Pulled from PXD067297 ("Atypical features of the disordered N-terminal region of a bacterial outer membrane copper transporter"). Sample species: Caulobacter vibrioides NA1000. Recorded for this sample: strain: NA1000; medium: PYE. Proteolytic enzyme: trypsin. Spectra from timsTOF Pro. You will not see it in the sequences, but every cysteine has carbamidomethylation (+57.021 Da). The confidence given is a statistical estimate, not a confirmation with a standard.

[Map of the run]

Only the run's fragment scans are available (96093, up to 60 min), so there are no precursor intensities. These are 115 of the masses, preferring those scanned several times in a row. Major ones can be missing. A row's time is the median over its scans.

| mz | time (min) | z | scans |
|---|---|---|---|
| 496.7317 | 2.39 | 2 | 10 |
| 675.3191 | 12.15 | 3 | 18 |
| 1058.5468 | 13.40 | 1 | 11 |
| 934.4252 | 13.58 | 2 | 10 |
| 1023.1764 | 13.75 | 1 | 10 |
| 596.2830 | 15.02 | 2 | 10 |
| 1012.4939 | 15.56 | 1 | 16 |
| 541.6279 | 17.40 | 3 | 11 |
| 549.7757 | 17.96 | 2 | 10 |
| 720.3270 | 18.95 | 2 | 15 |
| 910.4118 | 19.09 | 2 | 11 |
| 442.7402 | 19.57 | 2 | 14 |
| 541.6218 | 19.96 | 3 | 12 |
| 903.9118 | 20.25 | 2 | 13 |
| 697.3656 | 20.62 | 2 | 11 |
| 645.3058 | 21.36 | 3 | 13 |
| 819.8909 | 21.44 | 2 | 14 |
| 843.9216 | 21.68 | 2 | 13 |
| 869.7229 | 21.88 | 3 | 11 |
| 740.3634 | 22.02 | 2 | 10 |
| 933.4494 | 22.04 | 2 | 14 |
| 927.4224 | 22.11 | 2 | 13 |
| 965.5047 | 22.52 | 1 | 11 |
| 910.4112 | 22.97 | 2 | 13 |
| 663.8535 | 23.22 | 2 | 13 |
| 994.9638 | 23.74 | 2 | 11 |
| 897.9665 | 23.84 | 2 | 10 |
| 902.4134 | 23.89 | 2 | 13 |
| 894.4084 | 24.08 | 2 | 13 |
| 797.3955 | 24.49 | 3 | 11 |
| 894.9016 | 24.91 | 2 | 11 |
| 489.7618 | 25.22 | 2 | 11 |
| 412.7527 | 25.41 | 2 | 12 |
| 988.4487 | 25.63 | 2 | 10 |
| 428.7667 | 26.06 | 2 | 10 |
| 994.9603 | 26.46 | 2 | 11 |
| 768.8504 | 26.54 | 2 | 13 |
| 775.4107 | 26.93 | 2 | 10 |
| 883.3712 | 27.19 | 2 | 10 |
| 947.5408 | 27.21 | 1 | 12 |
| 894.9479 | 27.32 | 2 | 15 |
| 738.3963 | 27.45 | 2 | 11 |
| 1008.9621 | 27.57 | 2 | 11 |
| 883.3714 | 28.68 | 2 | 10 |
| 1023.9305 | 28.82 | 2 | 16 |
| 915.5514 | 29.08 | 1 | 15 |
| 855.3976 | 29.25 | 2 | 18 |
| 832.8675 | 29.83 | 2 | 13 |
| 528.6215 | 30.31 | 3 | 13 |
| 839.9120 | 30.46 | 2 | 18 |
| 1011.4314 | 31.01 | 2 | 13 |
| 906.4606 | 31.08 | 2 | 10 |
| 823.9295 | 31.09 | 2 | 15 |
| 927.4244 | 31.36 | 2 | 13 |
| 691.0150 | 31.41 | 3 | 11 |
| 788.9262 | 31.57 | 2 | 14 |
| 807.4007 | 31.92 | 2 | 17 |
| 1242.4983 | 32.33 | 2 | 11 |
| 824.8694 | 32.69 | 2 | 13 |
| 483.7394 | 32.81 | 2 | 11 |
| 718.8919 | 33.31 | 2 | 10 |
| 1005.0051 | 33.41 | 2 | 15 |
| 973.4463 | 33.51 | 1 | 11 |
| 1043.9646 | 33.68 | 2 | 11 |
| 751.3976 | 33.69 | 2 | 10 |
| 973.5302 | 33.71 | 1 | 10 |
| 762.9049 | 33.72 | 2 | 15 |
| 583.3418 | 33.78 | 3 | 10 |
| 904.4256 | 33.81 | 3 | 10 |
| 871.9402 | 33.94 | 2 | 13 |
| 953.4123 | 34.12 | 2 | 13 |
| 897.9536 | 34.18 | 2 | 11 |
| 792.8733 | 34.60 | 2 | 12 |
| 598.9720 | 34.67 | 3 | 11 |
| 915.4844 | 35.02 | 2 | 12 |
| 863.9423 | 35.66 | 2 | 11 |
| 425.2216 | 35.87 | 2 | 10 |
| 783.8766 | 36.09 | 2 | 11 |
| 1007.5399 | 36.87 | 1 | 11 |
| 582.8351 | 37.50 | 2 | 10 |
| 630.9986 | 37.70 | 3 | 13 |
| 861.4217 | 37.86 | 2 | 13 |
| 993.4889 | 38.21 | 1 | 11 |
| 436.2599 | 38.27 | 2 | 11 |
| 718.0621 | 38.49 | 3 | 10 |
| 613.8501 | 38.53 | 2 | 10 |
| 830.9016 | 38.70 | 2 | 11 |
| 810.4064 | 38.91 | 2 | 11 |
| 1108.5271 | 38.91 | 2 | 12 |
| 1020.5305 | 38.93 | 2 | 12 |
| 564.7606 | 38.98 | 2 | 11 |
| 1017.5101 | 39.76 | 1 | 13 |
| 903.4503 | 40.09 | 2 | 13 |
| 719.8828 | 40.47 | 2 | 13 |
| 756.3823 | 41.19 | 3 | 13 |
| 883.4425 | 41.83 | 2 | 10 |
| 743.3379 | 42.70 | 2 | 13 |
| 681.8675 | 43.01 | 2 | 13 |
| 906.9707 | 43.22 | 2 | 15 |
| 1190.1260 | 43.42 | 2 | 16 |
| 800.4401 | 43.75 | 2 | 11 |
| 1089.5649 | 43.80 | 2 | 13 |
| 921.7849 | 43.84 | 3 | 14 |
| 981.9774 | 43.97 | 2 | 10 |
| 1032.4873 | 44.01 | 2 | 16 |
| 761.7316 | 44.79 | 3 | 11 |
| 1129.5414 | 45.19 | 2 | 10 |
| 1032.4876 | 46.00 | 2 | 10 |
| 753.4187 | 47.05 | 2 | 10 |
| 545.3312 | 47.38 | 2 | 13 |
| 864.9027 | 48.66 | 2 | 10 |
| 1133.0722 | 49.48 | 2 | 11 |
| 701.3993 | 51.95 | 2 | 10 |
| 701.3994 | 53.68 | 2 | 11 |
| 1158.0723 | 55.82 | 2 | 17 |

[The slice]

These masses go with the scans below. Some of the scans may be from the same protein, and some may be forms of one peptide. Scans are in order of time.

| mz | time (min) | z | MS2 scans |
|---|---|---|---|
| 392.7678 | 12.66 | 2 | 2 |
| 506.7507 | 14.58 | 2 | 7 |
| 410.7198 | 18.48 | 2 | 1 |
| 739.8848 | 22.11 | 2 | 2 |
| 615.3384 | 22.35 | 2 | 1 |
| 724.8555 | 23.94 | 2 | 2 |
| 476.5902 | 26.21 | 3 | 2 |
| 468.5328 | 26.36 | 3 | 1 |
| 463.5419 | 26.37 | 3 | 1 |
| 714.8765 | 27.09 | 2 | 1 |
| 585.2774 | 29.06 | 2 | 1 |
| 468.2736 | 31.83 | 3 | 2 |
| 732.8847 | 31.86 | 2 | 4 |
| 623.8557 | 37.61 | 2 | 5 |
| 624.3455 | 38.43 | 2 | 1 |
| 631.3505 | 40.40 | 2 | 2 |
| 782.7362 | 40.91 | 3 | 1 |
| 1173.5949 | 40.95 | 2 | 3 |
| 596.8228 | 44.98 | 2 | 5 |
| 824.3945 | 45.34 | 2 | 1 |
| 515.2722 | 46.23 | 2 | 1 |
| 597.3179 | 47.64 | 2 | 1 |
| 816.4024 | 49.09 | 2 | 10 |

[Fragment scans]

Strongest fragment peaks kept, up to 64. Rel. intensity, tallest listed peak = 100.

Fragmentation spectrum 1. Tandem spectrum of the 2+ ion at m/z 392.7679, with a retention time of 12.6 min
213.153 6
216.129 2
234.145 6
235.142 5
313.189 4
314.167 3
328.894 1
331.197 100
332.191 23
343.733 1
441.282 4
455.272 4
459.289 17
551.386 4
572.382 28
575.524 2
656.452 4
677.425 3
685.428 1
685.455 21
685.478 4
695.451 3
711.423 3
Identified fragments:
234.145 → y2+
313.189 → y3-H2O+
314.167 → y3-NH3+
331.197 → y3+
441.282 → y4-H2O+
459.289 → y4+
551.386 → b5+
572.382 → y5+
685.455 → y6+
Best candidate: VILKPSK
Match confidence: 99%
Protein: Magnesium and cobalt efflux protein corC-like protein (CCNA_00369, A0A0H3C5Q3)

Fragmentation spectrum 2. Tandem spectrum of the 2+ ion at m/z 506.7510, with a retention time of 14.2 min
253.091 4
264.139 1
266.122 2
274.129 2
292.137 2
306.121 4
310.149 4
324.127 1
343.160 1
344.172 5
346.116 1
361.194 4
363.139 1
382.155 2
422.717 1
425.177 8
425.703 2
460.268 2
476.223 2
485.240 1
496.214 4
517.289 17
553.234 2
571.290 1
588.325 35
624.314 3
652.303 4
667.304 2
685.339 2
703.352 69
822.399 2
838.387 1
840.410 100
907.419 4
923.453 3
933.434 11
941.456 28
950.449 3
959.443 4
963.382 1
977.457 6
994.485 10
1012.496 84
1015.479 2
Identified fragments:
253.091 → int(HD)
292.137 → b3-H2O+
310.149 → b3+
324.127 → int(HDA)
343.160 → int(DAGV)
344.172 → y2-NH3+
361.194 → y2+
425.177 → b4+
460.268 → y3+
496.214 → b5+
517.289 → y4+
553.234 → b6+
571.290 → y5-NH3+
588.325 → y5+
652.303 → b7+
685.339 → y6-H2O+
703.352 → y6+
822.399 → y7-H2O+
838.387 → b8+
840.410 → y7+
923.453 → y8-H2O+
941.456 → y8+
1012.496 → p+
Best candidate: ATHDAGVWR
Match confidence: 99%
Protein: Conserved hypothetical cytosolic protein (CCNA_01139, A0A0H3C6K4)

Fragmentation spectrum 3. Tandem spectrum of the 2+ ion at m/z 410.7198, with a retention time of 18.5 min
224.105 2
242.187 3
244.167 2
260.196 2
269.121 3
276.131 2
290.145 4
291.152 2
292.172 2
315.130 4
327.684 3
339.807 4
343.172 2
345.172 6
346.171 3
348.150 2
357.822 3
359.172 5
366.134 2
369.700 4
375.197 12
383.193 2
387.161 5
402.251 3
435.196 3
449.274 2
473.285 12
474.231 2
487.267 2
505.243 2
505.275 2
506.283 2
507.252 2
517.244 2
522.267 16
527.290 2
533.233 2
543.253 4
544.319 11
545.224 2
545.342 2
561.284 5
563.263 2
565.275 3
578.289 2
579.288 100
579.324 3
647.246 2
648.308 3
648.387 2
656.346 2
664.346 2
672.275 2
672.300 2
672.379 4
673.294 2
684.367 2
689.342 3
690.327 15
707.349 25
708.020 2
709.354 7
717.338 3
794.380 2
Identified fragments:
290.145 → y5++
345.172 → y6-H2O++
375.197 → y3+
505.243 → y4-NH3+
522.267 → y4+
561.284 → y5-H2O+
579.288 → y5+
689.342 → y6-H2O+
690.327 → y6-NH3+
707.349 → y6+
Best candidate: LQGFAER
Match confidence: 95%
Protein: Magnesium and cobalt efflux protein corC-like protein (CCNA_00369, A0A0H3C5Q3)

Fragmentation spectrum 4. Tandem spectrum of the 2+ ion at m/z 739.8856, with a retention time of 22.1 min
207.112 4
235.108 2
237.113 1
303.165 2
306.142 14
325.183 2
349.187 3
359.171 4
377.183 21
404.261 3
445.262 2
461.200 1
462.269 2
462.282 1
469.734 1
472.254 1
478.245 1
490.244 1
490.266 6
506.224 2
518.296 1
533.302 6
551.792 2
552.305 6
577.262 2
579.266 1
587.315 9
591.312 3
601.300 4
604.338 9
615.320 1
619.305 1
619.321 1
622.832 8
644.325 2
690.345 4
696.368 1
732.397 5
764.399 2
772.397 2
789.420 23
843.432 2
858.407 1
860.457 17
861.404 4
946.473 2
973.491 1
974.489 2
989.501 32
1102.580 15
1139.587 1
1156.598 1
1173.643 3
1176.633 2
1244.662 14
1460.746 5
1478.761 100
Identified fragments:
207.112 → a2+
235.108 → b2+
306.142 → b3+
349.187 → a4+
359.171 → b4-H2O+
377.183 → b4+
404.261 → y3+
462.269 → a5+
472.254 → b5-H2O+
490.266 → b5+
533.302 → y4+
551.792 → y10++
587.315 → y11++
591.312 → a6+
601.300 → b6-H2O+
604.338 → y5+
619.305 → b6+
622.832 → y12++
690.345 → b7+
696.368 → y13++
732.397 → y6+
772.397 → y7-NH3+
789.420 → y7+
843.432 → y8-NH3+
858.407 → b9-NH3+
860.457 → y8+
946.473 → b10+
989.501 → y9+
1102.580 → y10+
1156.598 → y11-NH3+
1244.662 → y12+
1478.761 → p+
Best candidate: SFAAIEAGQAETRK
Match confidence: 99%
Protein: Conserved hypothetical cytosolic protein (CCNA_01139, A0A0H3C6K4)

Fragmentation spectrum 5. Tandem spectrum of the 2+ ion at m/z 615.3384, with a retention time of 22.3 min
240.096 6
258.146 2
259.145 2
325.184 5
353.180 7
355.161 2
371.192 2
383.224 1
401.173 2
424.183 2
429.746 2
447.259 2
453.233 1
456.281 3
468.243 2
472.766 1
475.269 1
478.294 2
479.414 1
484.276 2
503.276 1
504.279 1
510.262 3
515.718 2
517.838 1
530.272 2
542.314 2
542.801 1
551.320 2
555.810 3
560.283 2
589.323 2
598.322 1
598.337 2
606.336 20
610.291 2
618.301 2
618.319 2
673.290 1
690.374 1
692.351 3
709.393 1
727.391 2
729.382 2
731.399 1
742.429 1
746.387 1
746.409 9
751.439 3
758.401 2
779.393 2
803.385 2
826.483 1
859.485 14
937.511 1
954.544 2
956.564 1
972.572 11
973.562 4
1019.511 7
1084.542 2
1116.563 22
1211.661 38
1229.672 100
Identified fragments:
240.096 → b2-H2O+
258.146 → y2-H2O+
353.180 → b3-H2O+
371.192 → b3+
456.281 → a4+
484.276 → b4+
503.276 → y4+
542.314 → y9-NH3++
606.336 → p-H2O++
618.301 → y5+
709.393 → b6-H2O+
727.391 → b6+
729.382 → y6-NH3+
746.409 → y6+
859.485 → y7+
937.511 → b8-NH3+
954.544 → b8+
972.572 → y8+
1229.672 → p+
Best candidate: EQLIKDLNEK
Match confidence: 99%
Protein: Conserved hypothetical cytosolic protein (CCNA_01139, A0A0H3C6K4)

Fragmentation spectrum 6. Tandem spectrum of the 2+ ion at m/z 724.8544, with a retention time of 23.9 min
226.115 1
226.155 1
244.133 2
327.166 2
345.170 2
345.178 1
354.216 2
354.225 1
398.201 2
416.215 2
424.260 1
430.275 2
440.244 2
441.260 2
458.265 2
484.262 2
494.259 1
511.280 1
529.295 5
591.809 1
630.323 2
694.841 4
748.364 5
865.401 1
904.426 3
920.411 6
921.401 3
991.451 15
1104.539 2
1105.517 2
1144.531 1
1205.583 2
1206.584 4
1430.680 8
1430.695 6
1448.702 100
Identified fragments:
244.133 → b2+
327.166 → b3-H2O+
345.178 → b3+
416.215 → y4-H2O+
458.265 → b4+
529.295 → b5+
748.364 → y7+
920.411 → y9+
991.451 → y10+
1104.539 → y11+
1144.531 → b11+
1205.583 → y12+
1448.702 → p+
Best candidate: DKTIAGDWAGEASK
Match confidence: 90%
Protein: Conserved hypothetical cytosolic protein (CCNA_01139, A0A0H3C6K4)

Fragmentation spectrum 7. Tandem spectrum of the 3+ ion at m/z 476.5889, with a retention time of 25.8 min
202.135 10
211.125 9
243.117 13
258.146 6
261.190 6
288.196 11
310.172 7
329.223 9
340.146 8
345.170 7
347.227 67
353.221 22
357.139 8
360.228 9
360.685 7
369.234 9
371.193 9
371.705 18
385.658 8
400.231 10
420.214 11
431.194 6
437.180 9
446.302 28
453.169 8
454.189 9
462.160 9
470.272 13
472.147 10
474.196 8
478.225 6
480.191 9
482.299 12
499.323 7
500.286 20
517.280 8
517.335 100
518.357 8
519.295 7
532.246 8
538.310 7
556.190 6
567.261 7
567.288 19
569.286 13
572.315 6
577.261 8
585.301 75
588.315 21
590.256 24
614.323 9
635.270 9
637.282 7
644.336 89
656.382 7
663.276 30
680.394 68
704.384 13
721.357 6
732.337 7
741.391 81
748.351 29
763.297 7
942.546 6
Identified fragments:
258.146 → int(AVS)
329.223 → y3-H2O+
347.227 → y3+
446.302 → y4+
470.272 → b5+
499.323 → y5-H2O+
517.335 → y5+
567.288 → b6-H2O+
585.301 → b6+
680.394 → y6+
748.351 → b7+
Best candidate: LKNGGDYYAVSLK
Match confidence: 99%
Protein: Conserved hypothetical cytosolic protein (CCNA_01139, A0A0H3C6K4)

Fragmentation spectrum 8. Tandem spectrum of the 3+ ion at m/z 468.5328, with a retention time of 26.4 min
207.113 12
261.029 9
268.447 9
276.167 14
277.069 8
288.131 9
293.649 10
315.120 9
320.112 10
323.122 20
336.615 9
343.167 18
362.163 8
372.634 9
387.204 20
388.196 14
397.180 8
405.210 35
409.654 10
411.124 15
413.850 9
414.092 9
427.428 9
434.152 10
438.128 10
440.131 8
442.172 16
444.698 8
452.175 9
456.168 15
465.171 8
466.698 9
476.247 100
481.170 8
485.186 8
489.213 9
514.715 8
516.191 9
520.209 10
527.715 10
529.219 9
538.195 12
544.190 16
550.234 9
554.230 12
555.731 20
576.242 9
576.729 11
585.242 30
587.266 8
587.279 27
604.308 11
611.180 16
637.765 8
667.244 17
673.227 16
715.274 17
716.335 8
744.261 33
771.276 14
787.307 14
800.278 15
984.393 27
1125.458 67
Identified fragments:
207.113 → a2+
276.167 → y2+
288.131 → b3-H2O+
293.649 → y5-H2O++
405.210 → y3+
476.247 → y4+
576.242 → y11-H2O++
576.729 → y11-NH3++
585.242 → y11++
587.279 → y5-NH3+
604.308 → y5+
800.278 → b8+
Best candidate: SFAAIEAGQAETR and an iron(III) ion in place of three protons (+52.911 Da), position not fixed by the fragments
Match confidence: 40%
Other contenders: something unlisted (prob. 60%)
Protein: Conserved hypothetical cytosolic protein (CCNA_01139, A0A0H3C6K4), if the peptide is right

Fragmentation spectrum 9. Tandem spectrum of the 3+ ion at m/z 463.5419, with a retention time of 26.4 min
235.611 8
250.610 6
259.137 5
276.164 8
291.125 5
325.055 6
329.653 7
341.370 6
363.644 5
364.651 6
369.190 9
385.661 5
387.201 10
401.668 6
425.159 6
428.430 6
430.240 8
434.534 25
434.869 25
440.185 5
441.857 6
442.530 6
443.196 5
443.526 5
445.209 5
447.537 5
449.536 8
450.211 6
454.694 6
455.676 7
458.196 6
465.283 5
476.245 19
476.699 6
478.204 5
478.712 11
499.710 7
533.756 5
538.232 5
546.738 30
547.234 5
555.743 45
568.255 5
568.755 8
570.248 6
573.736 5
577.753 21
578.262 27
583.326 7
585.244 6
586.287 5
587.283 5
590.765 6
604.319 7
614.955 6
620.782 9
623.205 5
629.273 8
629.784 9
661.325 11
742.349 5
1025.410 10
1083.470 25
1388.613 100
Identified fragments:
259.137 → y2-NH3+
276.164 → y2+
387.201 → y3-H2O+
476.245 → y4+
568.755 → y11-H2O++
577.753 → y11++
586.287 → y5-H2O+
587.283 → y5-NH3+
661.325 → y6+
1083.470 → y10+
1388.613 → p+
Best candidate: SFAAIEAGQAETR, carrying a calcium ion in place of two protons (+37.947 Da) at an undetermined site
Match confidence: 40%
Other contenders: something unlisted (prob. 60%)
Protein: Conserved hypothetical cytosolic protein (CCNA_01139, A0A0H3C6K4), if the peptide is right

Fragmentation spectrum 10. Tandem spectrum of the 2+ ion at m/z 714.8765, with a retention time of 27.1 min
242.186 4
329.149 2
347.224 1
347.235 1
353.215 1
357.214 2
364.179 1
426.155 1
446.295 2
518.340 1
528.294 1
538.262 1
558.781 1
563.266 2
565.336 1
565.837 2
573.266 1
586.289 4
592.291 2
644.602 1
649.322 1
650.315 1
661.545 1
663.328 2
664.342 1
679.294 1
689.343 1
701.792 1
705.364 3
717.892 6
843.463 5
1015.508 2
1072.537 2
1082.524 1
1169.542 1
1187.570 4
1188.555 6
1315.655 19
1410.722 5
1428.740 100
Compared with scan 7, this peptide measures about 0.99 Da heavier. Shared peaks include scan 7's y3+ and y4+. Shifted by that mass: that scan's b6+ to 586.289.
Identified fragments:
242.186 → b2+
347.224 → y3+
357.214 → b3+
446.295 → y4+
586.289 → b6+
649.322 → y12-H2O++
843.463 → y7+
1015.508 → y9+
1072.537 → y10+
1082.524 → b10+
1169.542 → b11+
1187.570 → y11+
1315.655 → y12+
1428.740 → p+
Best candidate: LKN(deam)GGDYYAVSLK
Match confidence: 99%
Protein: Conserved hypothetical cytosolic protein (CCNA_01139, A0A0H3C6K4)

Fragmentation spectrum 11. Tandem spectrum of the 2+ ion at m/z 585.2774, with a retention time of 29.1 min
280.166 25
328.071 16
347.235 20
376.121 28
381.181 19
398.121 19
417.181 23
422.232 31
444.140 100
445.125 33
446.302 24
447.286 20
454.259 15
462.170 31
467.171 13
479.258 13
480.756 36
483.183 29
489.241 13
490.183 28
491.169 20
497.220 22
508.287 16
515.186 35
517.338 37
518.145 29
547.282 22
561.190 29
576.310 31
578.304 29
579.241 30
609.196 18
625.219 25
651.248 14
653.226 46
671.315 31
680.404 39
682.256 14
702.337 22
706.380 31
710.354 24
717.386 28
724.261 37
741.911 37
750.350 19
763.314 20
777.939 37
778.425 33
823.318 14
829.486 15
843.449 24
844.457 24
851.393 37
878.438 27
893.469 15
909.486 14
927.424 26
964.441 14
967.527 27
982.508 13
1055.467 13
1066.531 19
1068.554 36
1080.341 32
Identified fragments:
347.235 → y3+
422.232 → y7++
446.302 → y4+
517.338 → y5+
653.226 → b6+
680.404 → y6+
724.261 → b7+
823.318 → b8+
843.449 → y7+
844.457 → y7+ isotope
Best candidate: N(-nh3)GGDYYAVSLK
Match confidence: 40%
Other contenders: something unlisted (prob. 60%)
Protein: Conserved hypothetical cytosolic protein (CCNA_01139, A0A0H3C6K4), if the peptide is right

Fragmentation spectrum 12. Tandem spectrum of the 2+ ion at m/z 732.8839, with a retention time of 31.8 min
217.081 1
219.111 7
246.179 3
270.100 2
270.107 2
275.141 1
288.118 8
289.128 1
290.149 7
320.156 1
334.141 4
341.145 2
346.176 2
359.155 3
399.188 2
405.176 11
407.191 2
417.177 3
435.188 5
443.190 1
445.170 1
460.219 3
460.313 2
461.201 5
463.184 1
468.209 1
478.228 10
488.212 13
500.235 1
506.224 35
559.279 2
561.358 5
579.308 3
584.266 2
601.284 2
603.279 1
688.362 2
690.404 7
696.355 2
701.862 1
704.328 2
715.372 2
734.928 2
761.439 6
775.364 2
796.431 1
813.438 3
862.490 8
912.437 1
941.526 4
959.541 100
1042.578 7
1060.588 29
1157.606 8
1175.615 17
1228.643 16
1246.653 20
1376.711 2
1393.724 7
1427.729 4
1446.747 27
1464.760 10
Identified fragments:
217.081 → int(DT)
219.111 → b2+
246.179 → y2+
270.107 → int(ADT-H2O)
288.118 → int(ADT)
290.149 → b3+
334.141 → int(FAD)
399.188 → int(PTAE)
405.176 → b4+
435.188 → int(FADT)
460.313 → y4+
478.228 → a5+
488.212 → b5-H2O+
500.235 → int(PTAET)
506.224 → b5+
561.358 → y5+
579.308 → y11-H2O++
601.284 → int(PTAETT)
603.279 → b6+
688.362 → y13-H2O++
690.404 → y6+
704.328 → b7+
761.439 → y7+
775.364 → b8+
862.490 → y8+
941.526 → y9-H2O+
959.541 → y9+
1042.578 → y10-H2O+
1060.588 → y10+
1157.606 → y11-H2O+
1175.615 → y11+
1228.643 → y12-H2O+
1246.653 → y12+
1376.711 → y13-NH3+
1393.724 → y13+
1464.760 → p+
Best candidate: AFADTPTAETTLVK
Match confidence: 99%
Protein: Conserved hypothetical cytosolic protein (CCNA_01139, A0A0H3C6K4)

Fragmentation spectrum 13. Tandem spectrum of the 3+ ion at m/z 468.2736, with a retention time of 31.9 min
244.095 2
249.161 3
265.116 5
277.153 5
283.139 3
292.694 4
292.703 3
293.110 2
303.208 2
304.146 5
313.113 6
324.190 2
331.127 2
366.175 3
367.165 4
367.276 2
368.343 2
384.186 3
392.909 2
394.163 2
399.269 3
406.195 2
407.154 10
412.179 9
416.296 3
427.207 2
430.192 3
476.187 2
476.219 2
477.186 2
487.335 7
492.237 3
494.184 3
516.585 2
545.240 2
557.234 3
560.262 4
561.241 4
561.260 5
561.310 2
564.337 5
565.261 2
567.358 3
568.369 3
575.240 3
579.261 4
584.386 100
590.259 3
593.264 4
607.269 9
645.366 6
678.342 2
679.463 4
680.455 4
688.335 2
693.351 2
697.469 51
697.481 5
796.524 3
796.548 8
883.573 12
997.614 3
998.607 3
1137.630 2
Identified fragments:
249.161 → a2+
265.116 → int(YE-CO)
277.153 → b2+
292.694 → y5++
293.110 → int(YE)
303.208 → y2+
313.113 → int(ENS-H2O)
331.127 → int(ENS)
399.269 → y3-NH3+
406.195 → b3+
407.154 → int(YEN)
416.296 → y3+
430.192 → int(ENSV)
487.335 → y4+
494.184 → int(YENS)
567.358 → y5-NH3+
584.386 → y5+
607.269 → b5+
645.366 → y11++
688.335 → b6-H2O+
697.469 → y6+
796.548 → y7+
883.573 → y8+
997.614 → y9+
Best candidate: IYENSVLPALKR
Match confidence: 99%
Protein: Conserved hypothetical cytosolic protein (CCNA_01139, A0A0H3C6K4)

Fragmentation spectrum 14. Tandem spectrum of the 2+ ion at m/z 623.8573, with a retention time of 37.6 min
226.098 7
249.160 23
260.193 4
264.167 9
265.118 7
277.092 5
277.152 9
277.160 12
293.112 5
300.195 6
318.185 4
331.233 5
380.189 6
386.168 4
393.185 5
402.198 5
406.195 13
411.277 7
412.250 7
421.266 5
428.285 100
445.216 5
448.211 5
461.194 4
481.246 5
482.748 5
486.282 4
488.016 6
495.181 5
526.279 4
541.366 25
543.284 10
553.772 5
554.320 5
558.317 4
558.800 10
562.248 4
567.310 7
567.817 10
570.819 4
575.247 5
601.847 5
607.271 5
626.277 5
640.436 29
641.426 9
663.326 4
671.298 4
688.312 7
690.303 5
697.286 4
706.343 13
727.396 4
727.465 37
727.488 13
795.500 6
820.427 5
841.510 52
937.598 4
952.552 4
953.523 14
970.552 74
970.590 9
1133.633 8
Against scan 13, the neutral mass is about 156.10 Da lighter. Recurring here: scan 13's b2+, b3+ and b5+. Shifted by that mass: that scan's y3+ to 260.193 (y2+ here), y4+ to 331.233 (y3+ here), y5+ to 428.285 (y4+ here), y6+ to 541.366 (y5+ here), y7+ to 640.436 (y6+ here).
Identified fragments:
249.160 → a2+
260.193 → y2+
265.118 → int(YE-CO)
277.152 → b2+
293.112 → int(YE)
331.233 → y3+
406.195 → b3+
412.250 → y8-H2O++
421.266 → y8++
428.285 → y4+
541.366 → y5+
558.317 → y10-H2O++
558.800 → y10-NH3++
567.310 → y10++
567.817 → y10++ isotope
607.271 → b5+
640.436 → y6+
706.343 → b6+
727.465 → y7+
841.510 → y8+
952.552 → y9-H2O+
953.523 → y9-NH3+
970.552 → y9+
1133.633 → y10+
Best candidate: IYENSVLPALK
Match confidence: 99%
Protein: Conserved hypothetical cytosolic protein (CCNA_01139, A0A0H3C6K4)

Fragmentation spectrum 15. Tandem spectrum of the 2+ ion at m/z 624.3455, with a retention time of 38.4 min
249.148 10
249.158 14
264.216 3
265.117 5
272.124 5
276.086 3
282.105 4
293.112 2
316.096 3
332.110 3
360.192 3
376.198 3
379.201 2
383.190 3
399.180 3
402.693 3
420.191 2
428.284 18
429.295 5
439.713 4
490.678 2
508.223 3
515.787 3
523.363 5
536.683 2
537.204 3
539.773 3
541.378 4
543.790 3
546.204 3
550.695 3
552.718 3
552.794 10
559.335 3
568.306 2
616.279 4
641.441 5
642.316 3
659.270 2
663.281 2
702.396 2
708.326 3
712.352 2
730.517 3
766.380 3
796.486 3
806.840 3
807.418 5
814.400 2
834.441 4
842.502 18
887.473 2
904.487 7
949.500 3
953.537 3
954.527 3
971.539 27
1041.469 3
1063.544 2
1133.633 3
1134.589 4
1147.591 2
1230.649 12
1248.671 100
Relative to scan 14, the neutral mass is about 0.98 Da heavier. The peaks in common include scan 14's y4+ and y5+. Moved by the same mass: that scan's y8+ to 842.502, y9+ to 971.539, y10+ to 1134.589.
Identified fragments:
249.158 → a2+
332.110 → int(EN(deam)S)
428.284 → y4+
541.378 → y5+
842.502 → y8+
953.537 → y9-H2O+
954.527 → y9-NH3+
971.539 → y9+
1134.589 → y10+
Best candidate: IYEN(deam)SVLPALK
Match confidence: 95%
Protein: Conserved hypothetical cytosolic protein (CCNA_01139, A0A0H3C6K4)

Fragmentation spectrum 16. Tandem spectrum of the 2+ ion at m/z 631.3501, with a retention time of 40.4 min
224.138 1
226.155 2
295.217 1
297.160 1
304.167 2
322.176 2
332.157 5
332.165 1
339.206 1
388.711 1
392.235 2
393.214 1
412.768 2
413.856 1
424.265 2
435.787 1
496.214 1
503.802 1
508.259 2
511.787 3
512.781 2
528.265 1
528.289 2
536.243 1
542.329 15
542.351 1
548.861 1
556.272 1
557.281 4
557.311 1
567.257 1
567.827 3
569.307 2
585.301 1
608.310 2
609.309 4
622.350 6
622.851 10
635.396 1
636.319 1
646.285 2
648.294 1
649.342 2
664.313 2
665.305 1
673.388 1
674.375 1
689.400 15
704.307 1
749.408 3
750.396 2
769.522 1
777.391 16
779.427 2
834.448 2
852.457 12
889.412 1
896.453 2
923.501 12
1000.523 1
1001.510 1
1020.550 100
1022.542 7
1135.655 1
Identified fragments:
224.138 → b2-H2O+
226.155 → y2-H2O+
322.176 → b3-NH3+
339.206 → b3+
392.235 → b4-H2O+
393.214 → b4-NH3+
542.329 → y5+
556.272 → b5-NH3+
622.350 → p-H2O++
664.313 → int(PAYFGQ)
689.400 → y6+
777.391 → b7+
852.457 → y7+
923.501 → y8+
1000.523 → b9-H2O+
1001.510 → b9-NH3+
1020.550 → y9+
Best candidate: QLPAYFGQLPK
Match confidence: 99%
Protein: Conserved hypothetical cytosolic protein (CCNA_01139, A0A0H3C6K4)

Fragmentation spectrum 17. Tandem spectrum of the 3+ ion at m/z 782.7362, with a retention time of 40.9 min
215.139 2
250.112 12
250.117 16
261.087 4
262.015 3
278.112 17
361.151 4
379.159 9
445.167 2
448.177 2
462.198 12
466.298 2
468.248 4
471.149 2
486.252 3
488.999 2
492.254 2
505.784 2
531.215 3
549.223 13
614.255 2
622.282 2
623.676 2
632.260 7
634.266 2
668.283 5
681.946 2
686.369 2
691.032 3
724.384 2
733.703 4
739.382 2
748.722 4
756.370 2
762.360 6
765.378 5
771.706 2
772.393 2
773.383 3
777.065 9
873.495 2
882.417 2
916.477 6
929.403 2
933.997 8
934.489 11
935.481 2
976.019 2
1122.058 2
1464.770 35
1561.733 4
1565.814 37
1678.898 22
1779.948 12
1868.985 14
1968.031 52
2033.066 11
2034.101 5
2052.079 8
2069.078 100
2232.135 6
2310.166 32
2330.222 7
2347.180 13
Identified fragments:
215.139 → int(TL)
250.117 → a2+
261.087 → b2-NH3+
278.112 → b2+
361.151 → b3-H2O+
379.159 → b3+
462.198 → b4-H2O+
505.784 → y9++
549.223 → b5-H2O+
668.283 → b6+
724.384 → y13-NH3++
777.065 → p-NH3+++
873.495 → y8+
882.417 → b8+
933.997 → y17++
1464.770 → y13+
1565.814 → y14+
1678.898 → y15+
1779.948 → y16+
1968.031 → y18+
2069.078 → y19+
2232.135 → y20+
Best candidate: NYTTSTLTPDEIHQLGLDTVK
Match confidence: 99%
Protein: Conserved hypothetical cytosolic protein (CCNA_01139, A0A0H3C6K4)

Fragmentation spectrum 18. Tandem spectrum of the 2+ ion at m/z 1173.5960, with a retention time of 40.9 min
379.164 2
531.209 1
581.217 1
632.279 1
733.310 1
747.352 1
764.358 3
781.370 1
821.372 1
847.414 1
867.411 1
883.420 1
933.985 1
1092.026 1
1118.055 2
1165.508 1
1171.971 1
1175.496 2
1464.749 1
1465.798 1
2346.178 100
Same neutral mass as scan 17, in a different charge state and at about the same time. Shared peaks include that scan's b3+, y13+ and y17++.
Identified fragments:
379.164 → b3+
764.358 → b7-NH3+
781.370 → b7+
933.985 → y17++
1092.026 → b20-NH3++
1464.749 → y13+
2346.178 → p+
Best candidate: NYTTSTLTPDEIHQLGLDTVK
Match confidence: 60%
Other contenders: something unlisted (prob. 40%)
Protein: Conserved hypothetical cytosolic protein (CCNA_01139, A0A0H3C6K4), if the peptide is right

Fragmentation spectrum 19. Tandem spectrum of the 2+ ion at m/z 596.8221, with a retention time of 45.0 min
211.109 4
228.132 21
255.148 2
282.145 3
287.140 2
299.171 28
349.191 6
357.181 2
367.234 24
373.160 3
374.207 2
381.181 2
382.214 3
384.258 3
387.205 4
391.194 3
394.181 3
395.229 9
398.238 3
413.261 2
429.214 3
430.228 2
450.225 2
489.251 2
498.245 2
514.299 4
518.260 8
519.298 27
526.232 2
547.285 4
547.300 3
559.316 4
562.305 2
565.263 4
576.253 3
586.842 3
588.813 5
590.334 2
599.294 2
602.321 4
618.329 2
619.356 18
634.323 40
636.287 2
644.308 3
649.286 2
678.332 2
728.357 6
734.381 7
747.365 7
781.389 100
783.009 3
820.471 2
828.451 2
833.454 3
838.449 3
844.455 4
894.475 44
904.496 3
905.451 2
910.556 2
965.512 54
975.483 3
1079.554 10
Identified fragments:
211.109 → b2-NH3+
228.132 → b2+
282.145 → b3-NH3+
299.171 → b3+
349.191 → y3+
391.194 → y7++
395.229 → b4-NH3+
519.298 → y5+
634.323 → y6+
728.357 → b7-NH3+
781.389 → y7+
844.455 → b8+
894.475 → y8+
965.512 → y9+
1079.554 → y10+
Best candidate: LNALFDAVMAK
Match confidence: 99%
Protein: Conserved hypothetical cytosolic protein (CCNA_01139, A0A0H3C6K4)

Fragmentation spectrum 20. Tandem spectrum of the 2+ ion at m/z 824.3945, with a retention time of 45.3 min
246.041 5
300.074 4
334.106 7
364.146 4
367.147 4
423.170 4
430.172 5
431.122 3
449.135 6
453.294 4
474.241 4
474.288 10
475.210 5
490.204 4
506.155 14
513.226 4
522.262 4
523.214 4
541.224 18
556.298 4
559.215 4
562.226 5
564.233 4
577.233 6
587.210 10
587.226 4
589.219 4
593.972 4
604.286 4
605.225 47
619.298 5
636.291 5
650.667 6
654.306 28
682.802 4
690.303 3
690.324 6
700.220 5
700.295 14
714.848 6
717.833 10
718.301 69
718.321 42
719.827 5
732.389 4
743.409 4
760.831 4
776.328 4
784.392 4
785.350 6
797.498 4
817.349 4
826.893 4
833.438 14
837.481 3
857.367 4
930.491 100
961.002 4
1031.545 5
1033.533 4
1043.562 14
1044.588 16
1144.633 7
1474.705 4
Identified fragments:
334.106 → b3+
431.122 → b4-H2O+
449.135 → b4+
474.288 → y4+
506.155 → b5+
541.224 → b6-CH4SO+
587.210 → b6-H2O+
605.225 → b6+
654.306 → b7-CH4SO+
700.295 → b7-H2O+
718.301 → b7+
833.438 → y7+
930.491 → y8+
1043.562 → y9+
Best candidate: DM(ox)ADGVIPPDFVIDK
Match confidence: 90%
Protein: Conserved hypothetical cytosolic protein (CCNA_01139, A0A0H3C6K4)

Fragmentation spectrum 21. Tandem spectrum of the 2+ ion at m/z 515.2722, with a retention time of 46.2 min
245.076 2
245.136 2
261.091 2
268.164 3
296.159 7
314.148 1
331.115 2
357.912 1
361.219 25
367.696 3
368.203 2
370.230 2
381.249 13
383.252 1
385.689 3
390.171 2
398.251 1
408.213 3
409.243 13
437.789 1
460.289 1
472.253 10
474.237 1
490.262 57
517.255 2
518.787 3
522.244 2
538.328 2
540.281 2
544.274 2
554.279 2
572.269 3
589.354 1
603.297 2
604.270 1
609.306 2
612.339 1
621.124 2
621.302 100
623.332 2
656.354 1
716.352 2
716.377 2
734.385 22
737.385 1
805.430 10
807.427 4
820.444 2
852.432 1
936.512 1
Identified fragments:
261.091 → int(ME)
268.164 → a3+
296.159 → b3+
361.219 → y3+
367.696 → y6++
381.249 → a4+
409.243 → b4+
472.253 → y4-H2O+
490.262 → y4+
540.281 → b5+
603.297 → y5-H2O+
604.270 → y5-NH3+
621.302 → y5+
716.377 → y6-H2O+
734.385 → y6+
805.430 → y7+
Best candidate: (pyro)-QIALMESVR
Match confidence: 99%
Protein: Conserved hypothetical cytosolic protein (CCNA_01139, A0A0H3C6K4)

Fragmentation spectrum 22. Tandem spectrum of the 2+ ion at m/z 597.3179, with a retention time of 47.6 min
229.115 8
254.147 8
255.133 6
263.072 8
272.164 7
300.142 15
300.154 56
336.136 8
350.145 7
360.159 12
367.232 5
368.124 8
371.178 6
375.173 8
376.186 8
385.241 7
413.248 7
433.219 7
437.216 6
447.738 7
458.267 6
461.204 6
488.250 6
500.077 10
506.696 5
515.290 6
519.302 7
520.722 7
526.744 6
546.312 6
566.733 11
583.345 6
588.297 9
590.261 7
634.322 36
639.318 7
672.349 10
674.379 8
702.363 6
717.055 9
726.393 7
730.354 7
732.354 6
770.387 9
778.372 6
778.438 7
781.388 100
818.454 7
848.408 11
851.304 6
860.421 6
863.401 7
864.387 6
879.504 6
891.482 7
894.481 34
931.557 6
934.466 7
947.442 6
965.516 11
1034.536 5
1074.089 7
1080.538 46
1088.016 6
Against scan 19, the neutral mass is about 0.99 Da heavier. Recurring here: that scan's y5+, y6+, y7+, y8+ and y9+. Moved by the same mass: that scan's y10+ to 1080.538.
Identified fragments:
229.115 → b2+
272.164 → a3+
300.154 → b3+
376.186 → int(LFD)
447.738 → y8++
519.302 → y5+
634.322 → y6+
781.388 → y7+
894.481 → y8+
965.516 → y9+
1080.538 → y10+
Best candidate: LN(deam)ALFDAVMAK
Match confidence: 99%
Protein: Conserved hypothetical cytosolic protein (CCNA_01139, A0A0H3C6K4)

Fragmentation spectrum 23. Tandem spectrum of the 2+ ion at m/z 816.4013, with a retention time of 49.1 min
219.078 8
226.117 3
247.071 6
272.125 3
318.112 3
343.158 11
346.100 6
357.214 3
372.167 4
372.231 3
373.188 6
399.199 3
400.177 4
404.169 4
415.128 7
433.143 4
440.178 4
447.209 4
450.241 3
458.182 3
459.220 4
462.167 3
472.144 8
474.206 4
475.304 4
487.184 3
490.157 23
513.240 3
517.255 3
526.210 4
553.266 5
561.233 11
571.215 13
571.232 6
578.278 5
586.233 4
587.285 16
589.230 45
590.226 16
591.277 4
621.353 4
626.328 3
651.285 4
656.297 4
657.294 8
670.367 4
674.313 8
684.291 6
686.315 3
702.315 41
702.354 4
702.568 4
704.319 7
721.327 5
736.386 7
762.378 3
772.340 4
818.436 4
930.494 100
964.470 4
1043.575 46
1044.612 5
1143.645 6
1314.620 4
Against scan 20, this peptide measures about 15.99 Da lighter. Shared peaks include scan 20's y8+ and y9+. Shifted by that mass: scan 20's b3+ to 318.112, b4+ to 433.143, b5+ to 490.157, b6+ to 589.230, b7+ to 702.315.
Identified fragments:
219.078 → a2+
247.071 → b2+
272.125 → int(DGV)
318.112 → b3+
343.158 → int(ADGV)
357.214 → y3-H2O+
415.128 → b4-H2O+
433.143 → b4+
459.220 → int(PDFV)
462.167 → a5+
472.144 → b5-H2O+
490.157 → b5+
561.233 → a6+
571.215 → b6-H2O+
589.230 → b6+
621.353 → y5+
674.313 → a7+
684.291 → b7-H2O+
702.315 → b7+
736.386 → y6+
930.494 → y8+
1043.575 → y9+
Best candidate: DMADGVIPPDFVIDK
Match confidence: 99%
Protein: Conserved hypothetical cytosolic protein (CCNA_01139, A0A0H3C6K4)

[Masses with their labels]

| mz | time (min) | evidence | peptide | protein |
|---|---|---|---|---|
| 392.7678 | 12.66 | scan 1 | VILKPSK | Magnesium and cobalt efflux protein corC-like protein (A0A0H3C5Q3) |
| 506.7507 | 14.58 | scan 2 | ATHDAGVWR | Conserved hypothetical cytosolic protein (A0A0H3C6K4) |
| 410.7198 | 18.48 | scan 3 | LQGFAER | Magnesium and cobalt efflux protein corC-like protein (A0A0H3C5Q3) |
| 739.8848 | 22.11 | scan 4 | SFAAIEAGQAETRK | Conserved hypothetical cytosolic protein (A0A0H3C6K4) |
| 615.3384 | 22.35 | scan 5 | EQLIKDLNEK | Conserved hypothetical cytosolic protein (A0A0H3C6K4) |
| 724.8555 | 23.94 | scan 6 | DKTIAGDWAGEASK | Conserved hypothetical cytosolic protein (A0A0H3C6K4) |
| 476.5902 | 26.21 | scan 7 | LKNGGDYYAVSLK | Conserved hypothetical cytosolic protein (A0A0H3C6K4) |
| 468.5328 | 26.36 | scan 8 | SFAAIEAGQAETR, carrying an iron(III) ion in place of three protons (+52.911 Da) at an undetermined site (only a guess) | Conserved hypothetical cytosolic protein (A0A0H3C6K4), if the peptide is right |
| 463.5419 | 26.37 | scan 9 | SFAAIEAGQAETR plus a calcium ion in place of two protons (+37.947 Da), site not determined (only a guess) | Conserved hypothetical cytosolic protein (A0A0H3C6K4), if the peptide is right |
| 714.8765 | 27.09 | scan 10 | LKN(deam)GGDYYAVSLK | Conserved hypothetical cytosolic protein (A0A0H3C6K4) |
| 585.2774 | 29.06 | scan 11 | N(-nh3)GGDYYAVSLK (only a guess) | Conserved hypothetical cytosolic protein (A0A0H3C6K4), if the peptide is right |
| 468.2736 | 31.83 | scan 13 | IYENSVLPALKR | Conserved hypothetical cytosolic protein (A0A0H3C6K4) |
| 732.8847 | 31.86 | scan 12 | AFADTPTAETTLVK | Conserved hypothetical cytosolic protein (A0A0H3C6K4) |
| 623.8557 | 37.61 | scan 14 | IYENSVLPALK | Conserved hypothetical cytosolic protein (A0A0H3C6K4) |
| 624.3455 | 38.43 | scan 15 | IYEN(deam)SVLPALK | Conserved hypothetical cytosolic protein (A0A0H3C6K4) |
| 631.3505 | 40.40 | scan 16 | QLPAYFGQLPK | Conserved hypothetical cytosolic protein (A0A0H3C6K4) |
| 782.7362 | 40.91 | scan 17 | NYTTSTLTPDEIHQLGLDTVK | Conserved hypothetical cytosolic protein (A0A0H3C6K4) |
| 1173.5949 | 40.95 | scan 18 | NYTTSTLTPDEIHQLGLDTVK (uncertain) | Conserved hypothetical cytosolic protein (A0A0H3C6K4), if the peptide is right |
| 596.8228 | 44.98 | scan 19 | LNALFDAVMAK | Conserved hypothetical cytosolic protein (A0A0H3C6K4) |
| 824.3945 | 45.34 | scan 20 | DM(ox)ADGVIPPDFVIDK | Conserved hypothetical cytosolic protein (A0A0H3C6K4) |
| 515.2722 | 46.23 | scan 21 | (pyro)-QIALMESVR | Conserved hypothetical cytosolic protein (A0A0H3C6K4) |
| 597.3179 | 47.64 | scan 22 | LN(deam)ALFDAVMAK | Conserved hypothetical cytosolic protein (A0A0H3C6K4) |
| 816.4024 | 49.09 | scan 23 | DMADGVIPPDFVIDK | Conserved hypothetical cytosolic protein (A0A0H3C6K4) |

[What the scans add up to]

- Scans 1 and 3: 2 peptides of Magnesium and cobalt efflux protein corC-like protein (CCNA_00369, A0A0H3C5Q3). These scans cover residues 34-40 and 423-429 of its 437 residues.
- Scans 2, 4, 5, 6, 7, 10, 12, 13, 14, 15, 16, 17, 19, 20, 21, 22 and 23: 13 peptides of Conserved hypothetical cytosolic protein (CCNA_01139, A0A0H3C6K4). These scans cover residues 36-46, 76-89, 190-204, 211-224, 232-266, 269-311, 351-360 and 367-377 of its 607 residues. Scans 8, 9, 11 and 18 may belong here too.